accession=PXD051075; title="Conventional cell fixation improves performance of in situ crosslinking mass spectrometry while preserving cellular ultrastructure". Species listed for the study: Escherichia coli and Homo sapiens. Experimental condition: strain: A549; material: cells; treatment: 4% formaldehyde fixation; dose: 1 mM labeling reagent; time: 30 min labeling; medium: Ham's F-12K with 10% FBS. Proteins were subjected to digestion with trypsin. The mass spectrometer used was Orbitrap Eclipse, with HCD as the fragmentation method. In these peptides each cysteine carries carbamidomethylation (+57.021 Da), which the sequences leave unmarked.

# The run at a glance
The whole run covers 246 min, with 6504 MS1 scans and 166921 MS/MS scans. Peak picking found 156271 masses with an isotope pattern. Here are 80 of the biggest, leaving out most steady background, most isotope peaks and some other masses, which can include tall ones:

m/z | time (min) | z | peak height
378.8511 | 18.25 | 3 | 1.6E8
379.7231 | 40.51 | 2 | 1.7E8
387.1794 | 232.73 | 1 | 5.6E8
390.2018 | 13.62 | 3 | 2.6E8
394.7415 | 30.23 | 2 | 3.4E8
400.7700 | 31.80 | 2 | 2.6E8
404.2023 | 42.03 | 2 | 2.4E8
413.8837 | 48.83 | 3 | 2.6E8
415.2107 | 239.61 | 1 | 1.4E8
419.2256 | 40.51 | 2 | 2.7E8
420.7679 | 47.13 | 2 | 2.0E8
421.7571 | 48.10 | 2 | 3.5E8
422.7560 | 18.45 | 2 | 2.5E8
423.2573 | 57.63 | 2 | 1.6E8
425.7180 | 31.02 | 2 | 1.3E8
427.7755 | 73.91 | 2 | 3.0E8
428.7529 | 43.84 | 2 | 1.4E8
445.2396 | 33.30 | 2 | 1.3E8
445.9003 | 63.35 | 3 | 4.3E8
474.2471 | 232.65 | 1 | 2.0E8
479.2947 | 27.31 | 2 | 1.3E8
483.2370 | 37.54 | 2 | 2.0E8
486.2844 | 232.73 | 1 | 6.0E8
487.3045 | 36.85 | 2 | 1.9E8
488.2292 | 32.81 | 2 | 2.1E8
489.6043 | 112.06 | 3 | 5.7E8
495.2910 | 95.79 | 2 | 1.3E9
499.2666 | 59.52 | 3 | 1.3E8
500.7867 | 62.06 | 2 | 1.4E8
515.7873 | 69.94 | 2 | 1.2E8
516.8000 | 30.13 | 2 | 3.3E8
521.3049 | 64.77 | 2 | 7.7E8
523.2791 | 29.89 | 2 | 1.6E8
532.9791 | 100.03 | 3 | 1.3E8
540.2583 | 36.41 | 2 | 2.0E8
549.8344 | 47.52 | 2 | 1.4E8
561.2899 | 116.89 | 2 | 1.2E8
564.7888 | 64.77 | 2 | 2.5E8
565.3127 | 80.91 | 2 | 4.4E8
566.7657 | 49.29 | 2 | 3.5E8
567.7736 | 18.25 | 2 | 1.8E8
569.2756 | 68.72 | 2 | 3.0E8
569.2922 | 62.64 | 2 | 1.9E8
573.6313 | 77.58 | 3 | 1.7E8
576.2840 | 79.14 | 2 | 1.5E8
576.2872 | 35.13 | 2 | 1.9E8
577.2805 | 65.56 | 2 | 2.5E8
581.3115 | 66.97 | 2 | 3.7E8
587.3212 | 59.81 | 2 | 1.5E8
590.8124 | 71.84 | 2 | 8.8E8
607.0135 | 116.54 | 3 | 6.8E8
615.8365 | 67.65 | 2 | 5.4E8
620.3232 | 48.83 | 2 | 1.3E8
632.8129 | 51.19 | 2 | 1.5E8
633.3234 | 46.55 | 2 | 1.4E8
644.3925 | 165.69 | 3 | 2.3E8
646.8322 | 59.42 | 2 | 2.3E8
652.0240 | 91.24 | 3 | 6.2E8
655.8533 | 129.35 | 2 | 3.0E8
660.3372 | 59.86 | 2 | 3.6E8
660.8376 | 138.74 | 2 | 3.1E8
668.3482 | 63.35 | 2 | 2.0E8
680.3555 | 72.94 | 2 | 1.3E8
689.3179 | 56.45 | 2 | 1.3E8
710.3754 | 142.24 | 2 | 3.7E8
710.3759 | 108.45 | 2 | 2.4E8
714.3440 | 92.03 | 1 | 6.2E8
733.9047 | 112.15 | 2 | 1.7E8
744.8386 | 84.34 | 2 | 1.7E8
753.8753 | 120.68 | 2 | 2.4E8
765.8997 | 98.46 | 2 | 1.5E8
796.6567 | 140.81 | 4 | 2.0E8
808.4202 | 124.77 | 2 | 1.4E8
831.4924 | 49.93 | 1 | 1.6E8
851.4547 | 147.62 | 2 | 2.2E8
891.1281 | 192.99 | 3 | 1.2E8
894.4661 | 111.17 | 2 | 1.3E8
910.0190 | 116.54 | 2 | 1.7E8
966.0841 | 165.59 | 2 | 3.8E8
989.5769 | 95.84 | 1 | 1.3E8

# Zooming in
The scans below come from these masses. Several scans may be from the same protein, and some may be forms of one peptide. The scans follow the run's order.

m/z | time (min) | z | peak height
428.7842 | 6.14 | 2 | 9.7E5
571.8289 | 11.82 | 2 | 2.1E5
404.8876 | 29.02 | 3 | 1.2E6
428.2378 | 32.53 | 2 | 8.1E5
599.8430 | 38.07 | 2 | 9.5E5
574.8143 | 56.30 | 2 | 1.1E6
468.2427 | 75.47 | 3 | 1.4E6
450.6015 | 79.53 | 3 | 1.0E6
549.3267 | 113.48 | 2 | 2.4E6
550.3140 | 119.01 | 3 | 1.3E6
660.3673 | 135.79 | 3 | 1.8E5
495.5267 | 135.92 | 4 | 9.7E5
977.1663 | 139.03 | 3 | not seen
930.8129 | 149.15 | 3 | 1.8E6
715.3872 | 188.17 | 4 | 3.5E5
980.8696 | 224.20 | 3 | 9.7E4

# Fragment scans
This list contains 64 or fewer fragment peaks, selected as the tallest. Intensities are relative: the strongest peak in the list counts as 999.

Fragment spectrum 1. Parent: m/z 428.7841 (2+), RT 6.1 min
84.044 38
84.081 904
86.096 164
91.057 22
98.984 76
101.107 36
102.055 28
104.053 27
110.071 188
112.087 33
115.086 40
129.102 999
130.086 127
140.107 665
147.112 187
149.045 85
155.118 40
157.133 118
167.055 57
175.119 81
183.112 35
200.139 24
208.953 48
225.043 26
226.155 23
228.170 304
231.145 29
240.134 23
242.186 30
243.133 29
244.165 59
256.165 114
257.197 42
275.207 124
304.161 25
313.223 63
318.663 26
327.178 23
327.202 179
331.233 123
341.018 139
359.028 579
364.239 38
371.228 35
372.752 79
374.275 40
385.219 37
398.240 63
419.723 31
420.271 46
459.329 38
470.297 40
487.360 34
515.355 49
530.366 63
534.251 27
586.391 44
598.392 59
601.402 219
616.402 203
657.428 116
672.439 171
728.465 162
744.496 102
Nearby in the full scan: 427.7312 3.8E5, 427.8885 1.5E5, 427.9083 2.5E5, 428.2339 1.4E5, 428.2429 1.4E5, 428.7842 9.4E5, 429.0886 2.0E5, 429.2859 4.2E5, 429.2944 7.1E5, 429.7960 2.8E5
Best hit: KPTAKK[+56.0262]K (confidence 20%); or KPTAK[+56.0262]KK (confidence 15%); or something unlisted (confidence 65%)
Positional isomers that this scan does not fully resolve.
Protein: GAS2-like protein 3 (GAS2L3, Q86XJ1), if the peptide is right
Explained peaks for the leading candidate: immonium K-NH3 (84.081); a1 (101.107); y1-H2O (129.102); y1-NH3 (130.086); y1 (147.112); b2 (226.155); y2-H2O (313.223); b3 (327.202); y2 (331.233); b4 (398.240); parent-NH3 2+ (420.271); y3 (459.329); y4 (530.366); y6 (728.465)

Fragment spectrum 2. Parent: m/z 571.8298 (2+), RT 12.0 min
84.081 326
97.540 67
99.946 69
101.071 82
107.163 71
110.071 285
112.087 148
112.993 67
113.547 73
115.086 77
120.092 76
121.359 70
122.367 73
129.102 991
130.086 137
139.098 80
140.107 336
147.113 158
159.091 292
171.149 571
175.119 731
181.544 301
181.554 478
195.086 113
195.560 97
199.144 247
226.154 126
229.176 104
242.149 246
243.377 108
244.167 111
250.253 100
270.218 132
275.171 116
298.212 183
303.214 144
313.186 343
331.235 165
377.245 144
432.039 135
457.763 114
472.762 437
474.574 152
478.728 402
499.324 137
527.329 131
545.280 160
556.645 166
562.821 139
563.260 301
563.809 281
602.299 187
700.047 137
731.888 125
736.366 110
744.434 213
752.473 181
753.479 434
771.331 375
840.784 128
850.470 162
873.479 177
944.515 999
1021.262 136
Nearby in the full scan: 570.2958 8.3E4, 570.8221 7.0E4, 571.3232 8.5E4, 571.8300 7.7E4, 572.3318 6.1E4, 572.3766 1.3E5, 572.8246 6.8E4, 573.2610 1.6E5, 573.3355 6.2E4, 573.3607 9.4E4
Best hit: VVAEK[+56.0262]QEKR (confidence 70%); or VVAEKQEK[+56.0262]R (confidence 10%); or something unlisted (confidence 20%)
Positional isomers that this scan does not fully resolve.
Protein: Putative RNA-binding protein Luc7-like 2 (LUC7L2, Q9Y383)
Explained peaks for the leading candidate: immonium K-NH3 (84.081); immonium Q (101.071); immonium R-NH3 (112.087); a2 (171.149); y1 (175.119); b2 (199.144); y2 (303.214); y7 2+ (472.762); parent-H2O 2+ (562.821); y5 (744.434); y6 (873.479); y7 (944.515)

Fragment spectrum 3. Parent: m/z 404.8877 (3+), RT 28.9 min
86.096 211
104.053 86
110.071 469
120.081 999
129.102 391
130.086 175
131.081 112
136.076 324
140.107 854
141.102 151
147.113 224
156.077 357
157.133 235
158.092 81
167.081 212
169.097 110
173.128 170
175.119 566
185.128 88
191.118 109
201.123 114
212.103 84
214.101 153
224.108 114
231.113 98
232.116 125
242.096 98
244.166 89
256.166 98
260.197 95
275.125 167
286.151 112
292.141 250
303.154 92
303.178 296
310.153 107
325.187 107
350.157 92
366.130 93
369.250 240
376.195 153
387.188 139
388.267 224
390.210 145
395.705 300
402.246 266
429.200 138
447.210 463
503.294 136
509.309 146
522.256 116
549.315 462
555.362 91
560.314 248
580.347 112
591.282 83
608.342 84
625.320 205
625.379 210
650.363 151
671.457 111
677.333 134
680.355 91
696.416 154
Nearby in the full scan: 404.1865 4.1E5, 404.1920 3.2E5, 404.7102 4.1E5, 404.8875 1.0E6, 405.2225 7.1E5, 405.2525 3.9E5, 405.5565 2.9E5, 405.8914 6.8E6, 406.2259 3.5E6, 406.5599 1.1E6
Best hit: ALK[+56.0262]ASAPAPGHH (confidence 90%)
Protein: ATP synthase F(0) complex subunit j, mitochondrial (ATP5MJ, P56378)
Explained peaks: immonium L/I (86.096); immonium H (110.071); y1 (156.077); a2 (157.133); b2 (185.128); y4 2+ (224.108); y2-H2O (275.125); int(PGH) (292.141); y3 (350.157); b3 (369.250); y8 2+ (387.188); y4-H2O (429.200); y4 (447.210); b5-H2O (509.309); b6-H2O (580.347)

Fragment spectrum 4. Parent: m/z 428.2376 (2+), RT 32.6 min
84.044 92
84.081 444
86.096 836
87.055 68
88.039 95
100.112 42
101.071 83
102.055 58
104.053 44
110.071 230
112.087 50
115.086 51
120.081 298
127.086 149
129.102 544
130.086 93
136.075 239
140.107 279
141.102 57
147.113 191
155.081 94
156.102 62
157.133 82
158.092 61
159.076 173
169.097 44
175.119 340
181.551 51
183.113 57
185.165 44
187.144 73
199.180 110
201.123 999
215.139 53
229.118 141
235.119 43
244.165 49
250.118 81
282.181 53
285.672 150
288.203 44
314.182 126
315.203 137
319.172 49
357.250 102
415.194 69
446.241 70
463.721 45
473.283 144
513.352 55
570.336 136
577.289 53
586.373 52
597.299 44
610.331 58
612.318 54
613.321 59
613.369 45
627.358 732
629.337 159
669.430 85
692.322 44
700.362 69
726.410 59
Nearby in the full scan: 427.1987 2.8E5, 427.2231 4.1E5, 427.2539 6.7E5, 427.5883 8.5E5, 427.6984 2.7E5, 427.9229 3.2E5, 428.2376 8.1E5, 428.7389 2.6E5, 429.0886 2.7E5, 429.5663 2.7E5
Best hit: DIGPNK[+56.0262]R (confidence 85%); or something unlisted (confidence 15%)
Protein: Heat shock-related 70 kDa protein 2 (HSPA2, P54652)
Explained peaks: immonium L/I (86.096); immonium N (87.055); a1 (88.039); immonium R-NH3 (112.087); int(GP-CO) (127.086); int(GP) (155.081); y1-NH3 (158.092); y1 (175.119); a2 (201.123); b2 (229.118); y4 2+ (285.672); y5 2+ (314.182); y3 (473.283); y4 (570.336); y5-NH3 (610.331); y5 (627.358)

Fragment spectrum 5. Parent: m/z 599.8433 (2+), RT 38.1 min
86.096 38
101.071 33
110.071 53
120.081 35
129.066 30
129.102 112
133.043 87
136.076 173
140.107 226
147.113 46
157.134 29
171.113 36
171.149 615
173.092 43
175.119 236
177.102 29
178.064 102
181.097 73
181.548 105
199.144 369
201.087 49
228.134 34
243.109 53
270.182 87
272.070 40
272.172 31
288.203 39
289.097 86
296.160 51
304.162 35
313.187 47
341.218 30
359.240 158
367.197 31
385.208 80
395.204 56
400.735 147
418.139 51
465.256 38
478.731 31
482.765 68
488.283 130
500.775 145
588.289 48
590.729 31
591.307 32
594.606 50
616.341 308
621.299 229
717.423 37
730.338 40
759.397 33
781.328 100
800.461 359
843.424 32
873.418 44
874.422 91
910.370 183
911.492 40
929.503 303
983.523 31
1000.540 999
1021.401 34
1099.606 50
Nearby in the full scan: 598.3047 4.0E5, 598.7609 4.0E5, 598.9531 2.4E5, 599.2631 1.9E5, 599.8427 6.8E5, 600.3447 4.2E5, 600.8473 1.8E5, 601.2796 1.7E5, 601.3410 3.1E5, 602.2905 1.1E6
Best hit: VVAEK[+56.0262]QEK[+56.0262]R (confidence 90%)
Protein: Putative RNA-binding protein Luc7-like 2 (LUC7L2, Q9Y383)
Explained peaks: immonium Q (101.071); int(VA) (171.113); a2 (171.149); int(AE-CO) (173.092); y1 (175.119); b2 (199.144); int(AE) (201.087); b3 (270.182); int(K[+56.0262]Q) (313.187); y2 (359.240); int(AEK[+56.0262]-H2O) (367.197); int(AEK[+56.0262]) (385.208); y5 2+ (400.735); y6 2+ (465.256); y3 (488.283); y7 2+ (500.775); y4 (616.341); y5 (800.461); y6-H2O (911.492); y6 (929.503); y7-NH3 (983.523); y7 (1000.540); y8 (1099.606)

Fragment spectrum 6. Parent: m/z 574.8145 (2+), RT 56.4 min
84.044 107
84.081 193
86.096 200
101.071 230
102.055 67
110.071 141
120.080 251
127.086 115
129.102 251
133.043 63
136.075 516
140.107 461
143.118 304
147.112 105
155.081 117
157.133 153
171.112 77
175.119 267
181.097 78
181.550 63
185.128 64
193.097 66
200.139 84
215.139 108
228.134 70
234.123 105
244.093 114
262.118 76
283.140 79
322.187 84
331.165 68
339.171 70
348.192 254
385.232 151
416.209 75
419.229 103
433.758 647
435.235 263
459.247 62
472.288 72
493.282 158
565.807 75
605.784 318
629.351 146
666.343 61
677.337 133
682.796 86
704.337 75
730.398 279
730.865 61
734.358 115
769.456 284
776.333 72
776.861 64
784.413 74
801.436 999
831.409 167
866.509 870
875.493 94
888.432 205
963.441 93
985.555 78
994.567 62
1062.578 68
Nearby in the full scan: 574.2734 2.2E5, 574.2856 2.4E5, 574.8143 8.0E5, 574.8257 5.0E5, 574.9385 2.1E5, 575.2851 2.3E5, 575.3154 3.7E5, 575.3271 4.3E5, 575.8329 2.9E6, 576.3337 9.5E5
Best hit: YK[+56.0262]ATGLHFR (confidence 90%)
Protein: Ras GTPase-activating-like protein IQGAP1 (IQGAP1, P46940)
Explained peaks: immonium L/I (86.096); immonium H (110.071); immonium F (120.080); immonium Y (136.075); y1 (175.119); y2 (322.187); b2-NH3 (331.165); b2 (348.192); b3 (419.229); y3 (459.247); y8 2+ (493.282); parent-H2O 2+ (565.807); y5 (629.351); y6 (730.398); y7-NH3 (784.413); y7 (801.436); y8 (985.555)

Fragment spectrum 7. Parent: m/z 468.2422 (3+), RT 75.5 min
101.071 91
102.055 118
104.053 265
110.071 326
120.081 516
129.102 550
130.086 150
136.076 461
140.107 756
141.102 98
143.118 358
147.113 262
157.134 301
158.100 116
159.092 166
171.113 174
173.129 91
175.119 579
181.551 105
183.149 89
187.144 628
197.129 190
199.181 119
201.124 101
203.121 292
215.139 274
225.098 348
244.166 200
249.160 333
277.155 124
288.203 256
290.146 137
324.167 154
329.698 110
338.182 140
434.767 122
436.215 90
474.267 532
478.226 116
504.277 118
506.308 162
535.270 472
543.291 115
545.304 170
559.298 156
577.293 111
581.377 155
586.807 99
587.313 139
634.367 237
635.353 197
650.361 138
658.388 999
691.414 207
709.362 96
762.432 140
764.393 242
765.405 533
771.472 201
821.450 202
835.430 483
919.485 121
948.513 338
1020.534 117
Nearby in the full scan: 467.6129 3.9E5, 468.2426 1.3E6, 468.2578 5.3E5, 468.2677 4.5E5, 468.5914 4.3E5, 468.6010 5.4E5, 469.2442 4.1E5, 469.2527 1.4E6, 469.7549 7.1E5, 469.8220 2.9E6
Best hit: MVSHLAEEFK[+56.0262]R (confidence 90%)
Protein: Heat shock-related 70 kDa protein 2 (HSPA2, P54652)
Explained peaks: immonium E (102.055); immonium M (104.053); immonium H (110.071); immonium F (120.081); y1 (175.119); a2 (203.121); int(VSH) (324.167); int(SHL) (338.182); y3 (506.308); y8 2+ (543.291); y9 2+ (586.807); y9 2+ M+1 (587.313); y4 (635.353); y5 (764.393); y6 (835.430); y7 (948.513)

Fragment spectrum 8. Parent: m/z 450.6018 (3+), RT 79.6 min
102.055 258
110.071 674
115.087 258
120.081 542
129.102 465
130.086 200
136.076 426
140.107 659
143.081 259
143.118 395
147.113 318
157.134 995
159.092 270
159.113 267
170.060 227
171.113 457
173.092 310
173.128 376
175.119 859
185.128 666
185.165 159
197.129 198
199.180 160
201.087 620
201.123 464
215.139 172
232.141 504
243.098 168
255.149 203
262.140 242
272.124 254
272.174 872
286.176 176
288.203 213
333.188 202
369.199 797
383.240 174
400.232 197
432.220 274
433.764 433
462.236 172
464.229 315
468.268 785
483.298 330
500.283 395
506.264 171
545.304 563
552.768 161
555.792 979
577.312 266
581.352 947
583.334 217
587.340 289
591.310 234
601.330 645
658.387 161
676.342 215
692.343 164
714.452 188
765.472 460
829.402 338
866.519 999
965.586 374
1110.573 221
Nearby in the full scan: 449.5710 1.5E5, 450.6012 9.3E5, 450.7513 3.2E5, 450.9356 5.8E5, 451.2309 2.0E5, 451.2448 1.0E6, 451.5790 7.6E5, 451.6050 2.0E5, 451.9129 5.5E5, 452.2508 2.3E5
Best hit: LAAEVTK[+56.0262]LVHGR (confidence 90%)
Protein: Tyrosine--tRNA ligase, mitochondrial (YARS2, Q9Y2Z4)
Explained peaks: immonium E (102.055); immonium H (110.071); a2 (157.134); y1 (175.119); b2 (185.128); y2 (232.141); int(AAE) (272.124); y3 (369.199); y6 2+ (383.240); y7 2+ (433.764); y4 (468.268); y8 2+ (483.298); y5 (581.352); y10 2+ (583.334); y6 (765.472); y7 (866.519); y8 (965.586)

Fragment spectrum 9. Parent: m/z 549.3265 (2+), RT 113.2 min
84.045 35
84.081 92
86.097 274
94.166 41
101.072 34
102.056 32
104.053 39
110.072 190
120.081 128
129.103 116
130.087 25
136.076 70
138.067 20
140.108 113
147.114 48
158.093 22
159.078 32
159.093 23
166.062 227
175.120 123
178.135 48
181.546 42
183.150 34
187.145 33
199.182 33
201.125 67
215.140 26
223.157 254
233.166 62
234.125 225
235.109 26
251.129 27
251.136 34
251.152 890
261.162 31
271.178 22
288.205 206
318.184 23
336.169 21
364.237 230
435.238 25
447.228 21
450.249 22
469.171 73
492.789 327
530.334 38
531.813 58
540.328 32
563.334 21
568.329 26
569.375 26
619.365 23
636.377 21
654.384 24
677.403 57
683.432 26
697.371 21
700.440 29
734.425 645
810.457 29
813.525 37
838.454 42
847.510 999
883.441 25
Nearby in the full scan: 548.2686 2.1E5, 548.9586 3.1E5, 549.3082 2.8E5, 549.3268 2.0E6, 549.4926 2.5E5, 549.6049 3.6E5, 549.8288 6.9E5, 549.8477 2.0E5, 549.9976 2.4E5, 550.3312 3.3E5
Best hit: LHLGFIEIR (confidence 99%)
Protein: Putative RNA-binding protein Luc7-like 2 (LUC7L2, Q9Y383)
Explained peaks: immonium E-H2O (84.045); immonium L/I (86.097); immonium E (102.056); immonium H (110.072); immonium F (120.081); y1-NH3 (158.093); y1 (175.120); a2 (223.157); int(FI-CO) (233.166); b2 (251.152); int(FI) (261.162); y2-NH3 (271.178); y2 (288.205); int(LGF) (318.184); b3 (364.237); int(GFIE) (447.228); y8 2+ (492.789); y4 (530.334); parent-H2O 2+ (540.328); b5 (568.329); y5 (677.403); y6 (734.425); b7 (810.457); y7 (847.510)

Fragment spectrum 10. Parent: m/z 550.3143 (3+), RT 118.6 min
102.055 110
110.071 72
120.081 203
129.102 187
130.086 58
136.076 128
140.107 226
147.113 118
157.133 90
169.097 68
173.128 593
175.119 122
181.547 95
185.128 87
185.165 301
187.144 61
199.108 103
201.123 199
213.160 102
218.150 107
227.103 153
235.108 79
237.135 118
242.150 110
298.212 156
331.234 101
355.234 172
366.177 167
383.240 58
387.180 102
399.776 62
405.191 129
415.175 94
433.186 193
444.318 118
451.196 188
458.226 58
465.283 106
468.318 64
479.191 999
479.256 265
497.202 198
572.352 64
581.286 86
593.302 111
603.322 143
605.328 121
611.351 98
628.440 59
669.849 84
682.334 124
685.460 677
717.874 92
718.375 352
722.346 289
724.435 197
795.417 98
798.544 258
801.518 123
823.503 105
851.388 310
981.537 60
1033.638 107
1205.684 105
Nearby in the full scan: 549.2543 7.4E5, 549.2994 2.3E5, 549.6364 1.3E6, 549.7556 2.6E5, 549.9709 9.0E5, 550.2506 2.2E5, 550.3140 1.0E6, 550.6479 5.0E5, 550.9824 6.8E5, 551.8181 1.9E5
Best hit: VHELNEEIGK[+56.0262]LLAK (confidence 90%)
Protein: Putative RNA-binding protein Luc7-like 2 (LUC7L2, Q9Y383) (or a close relative)
Explained peaks: immonium E (102.055); immonium H (110.071); y1-H2O (129.102); y1-NH3 (130.086); y1 (147.113); y2-NH3 (201.123); y2 (218.150); b2 (237.135); int(LLA) (298.212); y3 (331.234); int(IGK[+56.0262]) (355.234); b3 (366.177); y7 2+ (399.776); y4 (444.318); int(IGK[+56.0262]L) (468.318); b4 (479.256); b5 (593.302); y5 (628.440); y6 (685.460); b6 (722.346); y7 (798.544); b7 (851.388)

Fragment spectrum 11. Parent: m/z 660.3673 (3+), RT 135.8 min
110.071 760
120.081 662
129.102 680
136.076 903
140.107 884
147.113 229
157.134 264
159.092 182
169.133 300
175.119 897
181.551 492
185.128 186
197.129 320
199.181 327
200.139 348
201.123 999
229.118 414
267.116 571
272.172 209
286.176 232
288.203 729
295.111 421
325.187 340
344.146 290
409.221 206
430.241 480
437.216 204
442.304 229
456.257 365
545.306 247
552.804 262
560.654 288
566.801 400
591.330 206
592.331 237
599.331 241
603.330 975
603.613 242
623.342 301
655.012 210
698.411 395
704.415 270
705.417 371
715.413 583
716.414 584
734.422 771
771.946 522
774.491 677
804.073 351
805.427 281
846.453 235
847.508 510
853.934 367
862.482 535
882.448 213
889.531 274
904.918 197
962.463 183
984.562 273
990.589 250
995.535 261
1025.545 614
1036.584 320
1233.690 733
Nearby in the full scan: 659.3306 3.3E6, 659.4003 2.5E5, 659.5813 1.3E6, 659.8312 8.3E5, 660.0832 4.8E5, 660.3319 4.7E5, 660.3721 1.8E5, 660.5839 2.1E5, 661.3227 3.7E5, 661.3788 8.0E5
Relative to scan 9, the neutral mass is about 881.44 Da heavier. Shared peaks include that scan's y1, y2, y6 and y7.
Best hit: LADHFGGK[+56.0262]LHLGFIEIR (confidence 85%); or something unlisted (confidence 15%)
Protein: Putative RNA-binding protein Luc7-like 2 (LUC7L2, Q9Y383)
Explained peaks: immonium H (110.071); immonium F (120.081); a2 (157.134); y1 (175.119); b2 (185.128); y2 (288.203); a4 (409.221); b4 (437.216); y14 3+ (560.654); b10 2+ (566.801); b11 2+ (623.342); y12 2+ (698.411); y6-H2O (716.414); y6 (734.422); y13 2+ (771.946); b15 2+ (846.453); y7 (847.508); b8 (882.448); y8 (984.562); b9 (995.535)

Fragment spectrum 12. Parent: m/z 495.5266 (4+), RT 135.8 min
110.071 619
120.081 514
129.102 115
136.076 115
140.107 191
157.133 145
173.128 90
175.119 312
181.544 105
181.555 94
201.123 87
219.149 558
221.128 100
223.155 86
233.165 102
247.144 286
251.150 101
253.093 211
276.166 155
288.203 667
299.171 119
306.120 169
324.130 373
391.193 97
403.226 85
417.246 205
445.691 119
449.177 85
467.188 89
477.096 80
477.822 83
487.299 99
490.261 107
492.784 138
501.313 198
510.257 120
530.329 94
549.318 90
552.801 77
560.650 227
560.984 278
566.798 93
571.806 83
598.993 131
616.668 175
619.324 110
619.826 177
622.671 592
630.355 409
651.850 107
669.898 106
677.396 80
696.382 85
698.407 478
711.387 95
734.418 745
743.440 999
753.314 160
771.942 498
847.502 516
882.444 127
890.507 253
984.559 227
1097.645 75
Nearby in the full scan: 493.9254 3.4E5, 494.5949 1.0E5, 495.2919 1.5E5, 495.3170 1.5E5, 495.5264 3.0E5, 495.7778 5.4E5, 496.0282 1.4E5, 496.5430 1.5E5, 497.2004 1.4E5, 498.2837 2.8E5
The same neutral mass as scan 11, at another charge and at about the same time. The peaks in common include that scan's y1, y2, y6, y7, y8, y12 2+, y13 2+ and y14 3+.
Best hit: LADHFGGK[+56.0262]LHLGFIEIR (confidence 90%)
Protein: Putative RNA-binding protein Luc7-like 2 (LUC7L2, Q9Y383)
Explained peaks: immonium H (110.071); immonium F (120.081); a2 (157.133); y1 (175.119); int(LH-CO) (223.155); int(LH) (251.150); int(DH) (253.093); y2 (288.203); int(GGK[+56.0262]) (299.171); int(ADH) (324.130); y3 (417.246); y8 2+ (492.784); y4 (530.329); y14 3+ (560.650); y14 3+ M+1 (560.984); b10 2+ (566.798); y15 3+ (598.993); y16 3+ (622.671); b12 2+ (651.850); y11 2+ (669.898); y5 (677.396); y12 2+ (698.407); y6 (734.418); y13 2+ (771.942); y7 (847.502); b8 (882.444); y8 (984.559); y9 (1097.645)

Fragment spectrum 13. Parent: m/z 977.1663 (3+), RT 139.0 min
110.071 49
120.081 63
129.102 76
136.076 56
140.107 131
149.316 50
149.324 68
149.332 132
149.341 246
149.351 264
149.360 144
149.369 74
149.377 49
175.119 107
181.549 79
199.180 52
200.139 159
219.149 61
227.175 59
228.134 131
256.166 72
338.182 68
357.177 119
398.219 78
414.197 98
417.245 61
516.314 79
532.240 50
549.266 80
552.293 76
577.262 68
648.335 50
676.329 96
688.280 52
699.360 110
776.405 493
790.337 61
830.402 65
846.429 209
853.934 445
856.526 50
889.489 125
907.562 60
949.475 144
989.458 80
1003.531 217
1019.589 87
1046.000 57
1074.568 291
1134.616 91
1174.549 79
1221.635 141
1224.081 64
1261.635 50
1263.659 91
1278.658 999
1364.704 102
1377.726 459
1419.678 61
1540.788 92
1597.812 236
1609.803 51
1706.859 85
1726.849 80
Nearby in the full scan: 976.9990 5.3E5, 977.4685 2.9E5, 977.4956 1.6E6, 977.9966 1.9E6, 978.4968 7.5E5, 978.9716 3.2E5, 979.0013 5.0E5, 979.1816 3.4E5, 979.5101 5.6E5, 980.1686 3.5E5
Best hit: LLAK[+56.0262]VEQLGAEGNVEESQKVMDEVEK picked at isotope +1 (confidence 40%); or something unlisted (confidence 60%)
Protein: Putative RNA-binding protein Luc7-like 2 (LUC7L2, Q9Y383), if the peptide is right
Explained peaks: y1-H2O (129.102); a2 (199.180); b2 (227.175); y18 2+ (989.458); y19 2+ (1046.000); y21 2+ (1174.549); y22 2+ (1224.081)

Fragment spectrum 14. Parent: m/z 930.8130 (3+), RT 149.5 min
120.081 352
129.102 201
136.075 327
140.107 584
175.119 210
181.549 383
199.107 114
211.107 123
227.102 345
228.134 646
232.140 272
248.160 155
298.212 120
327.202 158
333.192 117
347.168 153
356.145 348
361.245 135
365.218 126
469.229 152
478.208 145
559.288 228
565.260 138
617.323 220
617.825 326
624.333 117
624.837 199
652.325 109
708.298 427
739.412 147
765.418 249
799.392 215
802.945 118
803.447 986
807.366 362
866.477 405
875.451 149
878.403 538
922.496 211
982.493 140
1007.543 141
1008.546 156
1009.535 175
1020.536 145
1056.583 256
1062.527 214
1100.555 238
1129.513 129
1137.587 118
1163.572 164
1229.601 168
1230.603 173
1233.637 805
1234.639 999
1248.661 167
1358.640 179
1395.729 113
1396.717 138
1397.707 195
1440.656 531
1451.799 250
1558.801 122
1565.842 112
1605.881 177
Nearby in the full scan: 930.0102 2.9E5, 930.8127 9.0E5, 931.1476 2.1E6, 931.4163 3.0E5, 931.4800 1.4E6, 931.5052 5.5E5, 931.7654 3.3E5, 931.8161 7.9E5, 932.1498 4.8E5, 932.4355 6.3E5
Best hit: VQVEYKGETKTFFPEEISSMVLTK (confidence 90%)
Protein: Heat shock-related 70 kDa protein 2 (HSPA2, P54652)
Explained peaks: immonium F (120.081); y1-H2O (129.102); immonium Y (136.075); b2-NH3 (211.107); b2 (228.134); y2 (248.160); b3 (327.202); int(PEE) (356.145); y3 (361.245); int(PEEI) (469.229); y11 2+ (617.323); y11 2+ M+1 (617.825); y7 (765.418); y9 (1007.543); y9 M+1 (1008.546); y11 (1233.637); y11 M+1 (1234.639)

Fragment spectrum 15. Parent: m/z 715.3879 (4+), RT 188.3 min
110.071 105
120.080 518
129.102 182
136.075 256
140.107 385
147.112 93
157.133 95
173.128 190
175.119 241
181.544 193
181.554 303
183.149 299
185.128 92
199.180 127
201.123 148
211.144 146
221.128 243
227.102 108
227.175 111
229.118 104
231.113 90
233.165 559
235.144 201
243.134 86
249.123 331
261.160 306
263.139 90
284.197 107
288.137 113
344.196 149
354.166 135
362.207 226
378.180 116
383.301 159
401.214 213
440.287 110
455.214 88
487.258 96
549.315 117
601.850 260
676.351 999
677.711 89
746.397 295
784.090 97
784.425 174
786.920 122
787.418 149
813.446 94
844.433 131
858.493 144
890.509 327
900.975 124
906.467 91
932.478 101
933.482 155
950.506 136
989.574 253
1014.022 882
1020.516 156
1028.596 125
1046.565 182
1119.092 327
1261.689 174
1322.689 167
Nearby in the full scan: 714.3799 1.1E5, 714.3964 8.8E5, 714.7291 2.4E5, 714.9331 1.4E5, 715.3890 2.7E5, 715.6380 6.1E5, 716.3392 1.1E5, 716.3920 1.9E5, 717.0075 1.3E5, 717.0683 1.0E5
Best hit: LFTFLPLPEIDHIMQLHVK[+56.0262]EPER (confidence 80%); or something unlisted (confidence 20%)
Protein: Tyrosine--tRNA ligase, mitochondrial (YARS2, Q9Y2Z4), if the peptide is right
Explained peaks: immonium H (110.071); immonium F (120.080); y1 (175.119); int(LP-CO) (183.149); int(ID-CO) (201.123); int(LP) (211.144); int(FT-CO) (221.128); int(PE) (227.102); int(ID) (229.118); int(FT-H2O) (231.113); a2 (233.165); int(EI) (243.134); int(FT) (249.123); b2 (261.160); int(VK[+56.0262]) (284.197); b3-H2O (344.196); b3 (362.207); y3 (401.214); int(PEID) (455.214); y16 3+ (676.351); y18 3+ (746.397); y19 3+ (784.090); y19 3+ M+1 (784.425); y12 2+ (786.920); y12 2+ M+1 (787.418); y6 (813.446); y13 2+ (844.433); y14 2+ (900.975); y7-NH3 (933.482); y7 (950.506); y16 2+ (1014.022); y8-NH3 (1046.565); y18 2+ (1119.092); y10 (1322.689)

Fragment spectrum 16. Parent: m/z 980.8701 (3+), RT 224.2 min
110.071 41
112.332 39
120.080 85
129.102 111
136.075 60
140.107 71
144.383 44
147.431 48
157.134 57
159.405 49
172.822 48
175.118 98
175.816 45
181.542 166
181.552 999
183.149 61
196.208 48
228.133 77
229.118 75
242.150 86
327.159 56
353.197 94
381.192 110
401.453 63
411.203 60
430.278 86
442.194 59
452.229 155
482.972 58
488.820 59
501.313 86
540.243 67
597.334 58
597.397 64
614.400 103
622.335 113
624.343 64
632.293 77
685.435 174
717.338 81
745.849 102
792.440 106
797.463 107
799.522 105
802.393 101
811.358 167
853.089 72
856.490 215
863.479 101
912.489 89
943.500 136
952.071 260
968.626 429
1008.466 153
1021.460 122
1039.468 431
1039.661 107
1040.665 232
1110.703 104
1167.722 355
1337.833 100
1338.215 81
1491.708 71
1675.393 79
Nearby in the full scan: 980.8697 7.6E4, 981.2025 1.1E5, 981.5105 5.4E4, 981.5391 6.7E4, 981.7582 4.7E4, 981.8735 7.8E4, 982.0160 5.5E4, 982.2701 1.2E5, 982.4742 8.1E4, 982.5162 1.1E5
Best hit: VEPGGGAAEEAAPPWALGLGAAGLLALAALAR (confidence 90%)
Protein: Metal transporter CNNM3 (CNNM3, Q8NE01)
Explained peaks: y1 (175.118); int(GLG) (228.133); b2 (229.118); int(ALG) (242.150); int(PPW) (381.192); y4 (430.278); int(APPW) (452.229); y5 (501.313); y6 (614.400); int(PPWALG) (622.335); y7 (685.435); y10 (968.626); b12-H2O (1021.460); b12 (1039.468); y11 (1039.661); y12 (1110.703); y13 (1167.722); y15 (1337.833)

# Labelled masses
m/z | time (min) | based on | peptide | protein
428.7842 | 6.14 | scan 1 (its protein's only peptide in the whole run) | KPTAKK[+56.0262]K (only a guess) | GAS2L3, if the peptide is right (rests on one peptide)
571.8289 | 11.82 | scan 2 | VVAEK[+56.0262]QEKR (site uncertain) | LUC7L2
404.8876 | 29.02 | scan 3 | ALK[+56.0262]ASAPAPGHH | ATP5MJ
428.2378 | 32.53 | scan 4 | DIGPNK[+56.0262]R | HSPA2
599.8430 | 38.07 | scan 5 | VVAEK[+56.0262]QEK[+56.0262]R | LUC7L2
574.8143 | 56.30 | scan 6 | YK[+56.0262]ATGLHFR | IQGAP1
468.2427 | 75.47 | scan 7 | MVSHLAEEFK[+56.0262]R | HSPA2
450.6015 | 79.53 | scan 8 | LAAEVTK[+56.0262]LVHGR | YARS2
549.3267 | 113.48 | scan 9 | LHLGFIEIR | LUC7L2
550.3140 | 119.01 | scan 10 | VHELNEEIGK[+56.0262]LLAK | LUC7L2 (or a close relative)
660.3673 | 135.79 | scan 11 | LADHFGGK[+56.0262]LHLGFIEIR | LUC7L2
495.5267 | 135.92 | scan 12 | LADHFGGK[+56.0262]LHLGFIEIR | LUC7L2
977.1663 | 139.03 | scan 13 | LLAK[+56.0262]VEQLGAEGNVEESQKVMDEVEK picked at isotope +1 (only a guess) | LUC7L2, if the peptide is right
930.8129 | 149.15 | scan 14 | VQVEYKGETKTFFPEEISSMVLTK | HSPA2
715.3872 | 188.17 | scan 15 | LFTFLPLPEIDHIMQLHVK[+56.0262]EPER (uncertain) | YARS2, if the peptide is right
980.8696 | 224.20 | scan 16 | VEPGGGAAEEAAPPWALGLGAAGLLALAALAR | CNNM3

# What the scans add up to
- Scans 2, 5, 9, 10, 11 and 12: 4 peptides of Putative RNA-binding protein Luc7-like 2 (LUC7L2, Q9Y383). These scans cover residues 126-139, 206-222 and 231-239 of its 392 residues. 1 of the peptides could also come from a close relative. Scan 13 may belong here too.
- Scans 4, 7 and 14: 3 peptides of Heat shock-related 70 kDa protein 2 (HSPA2, P54652). These scans cover residues 104-127, 240-250 and 255-261 of its 639 residues.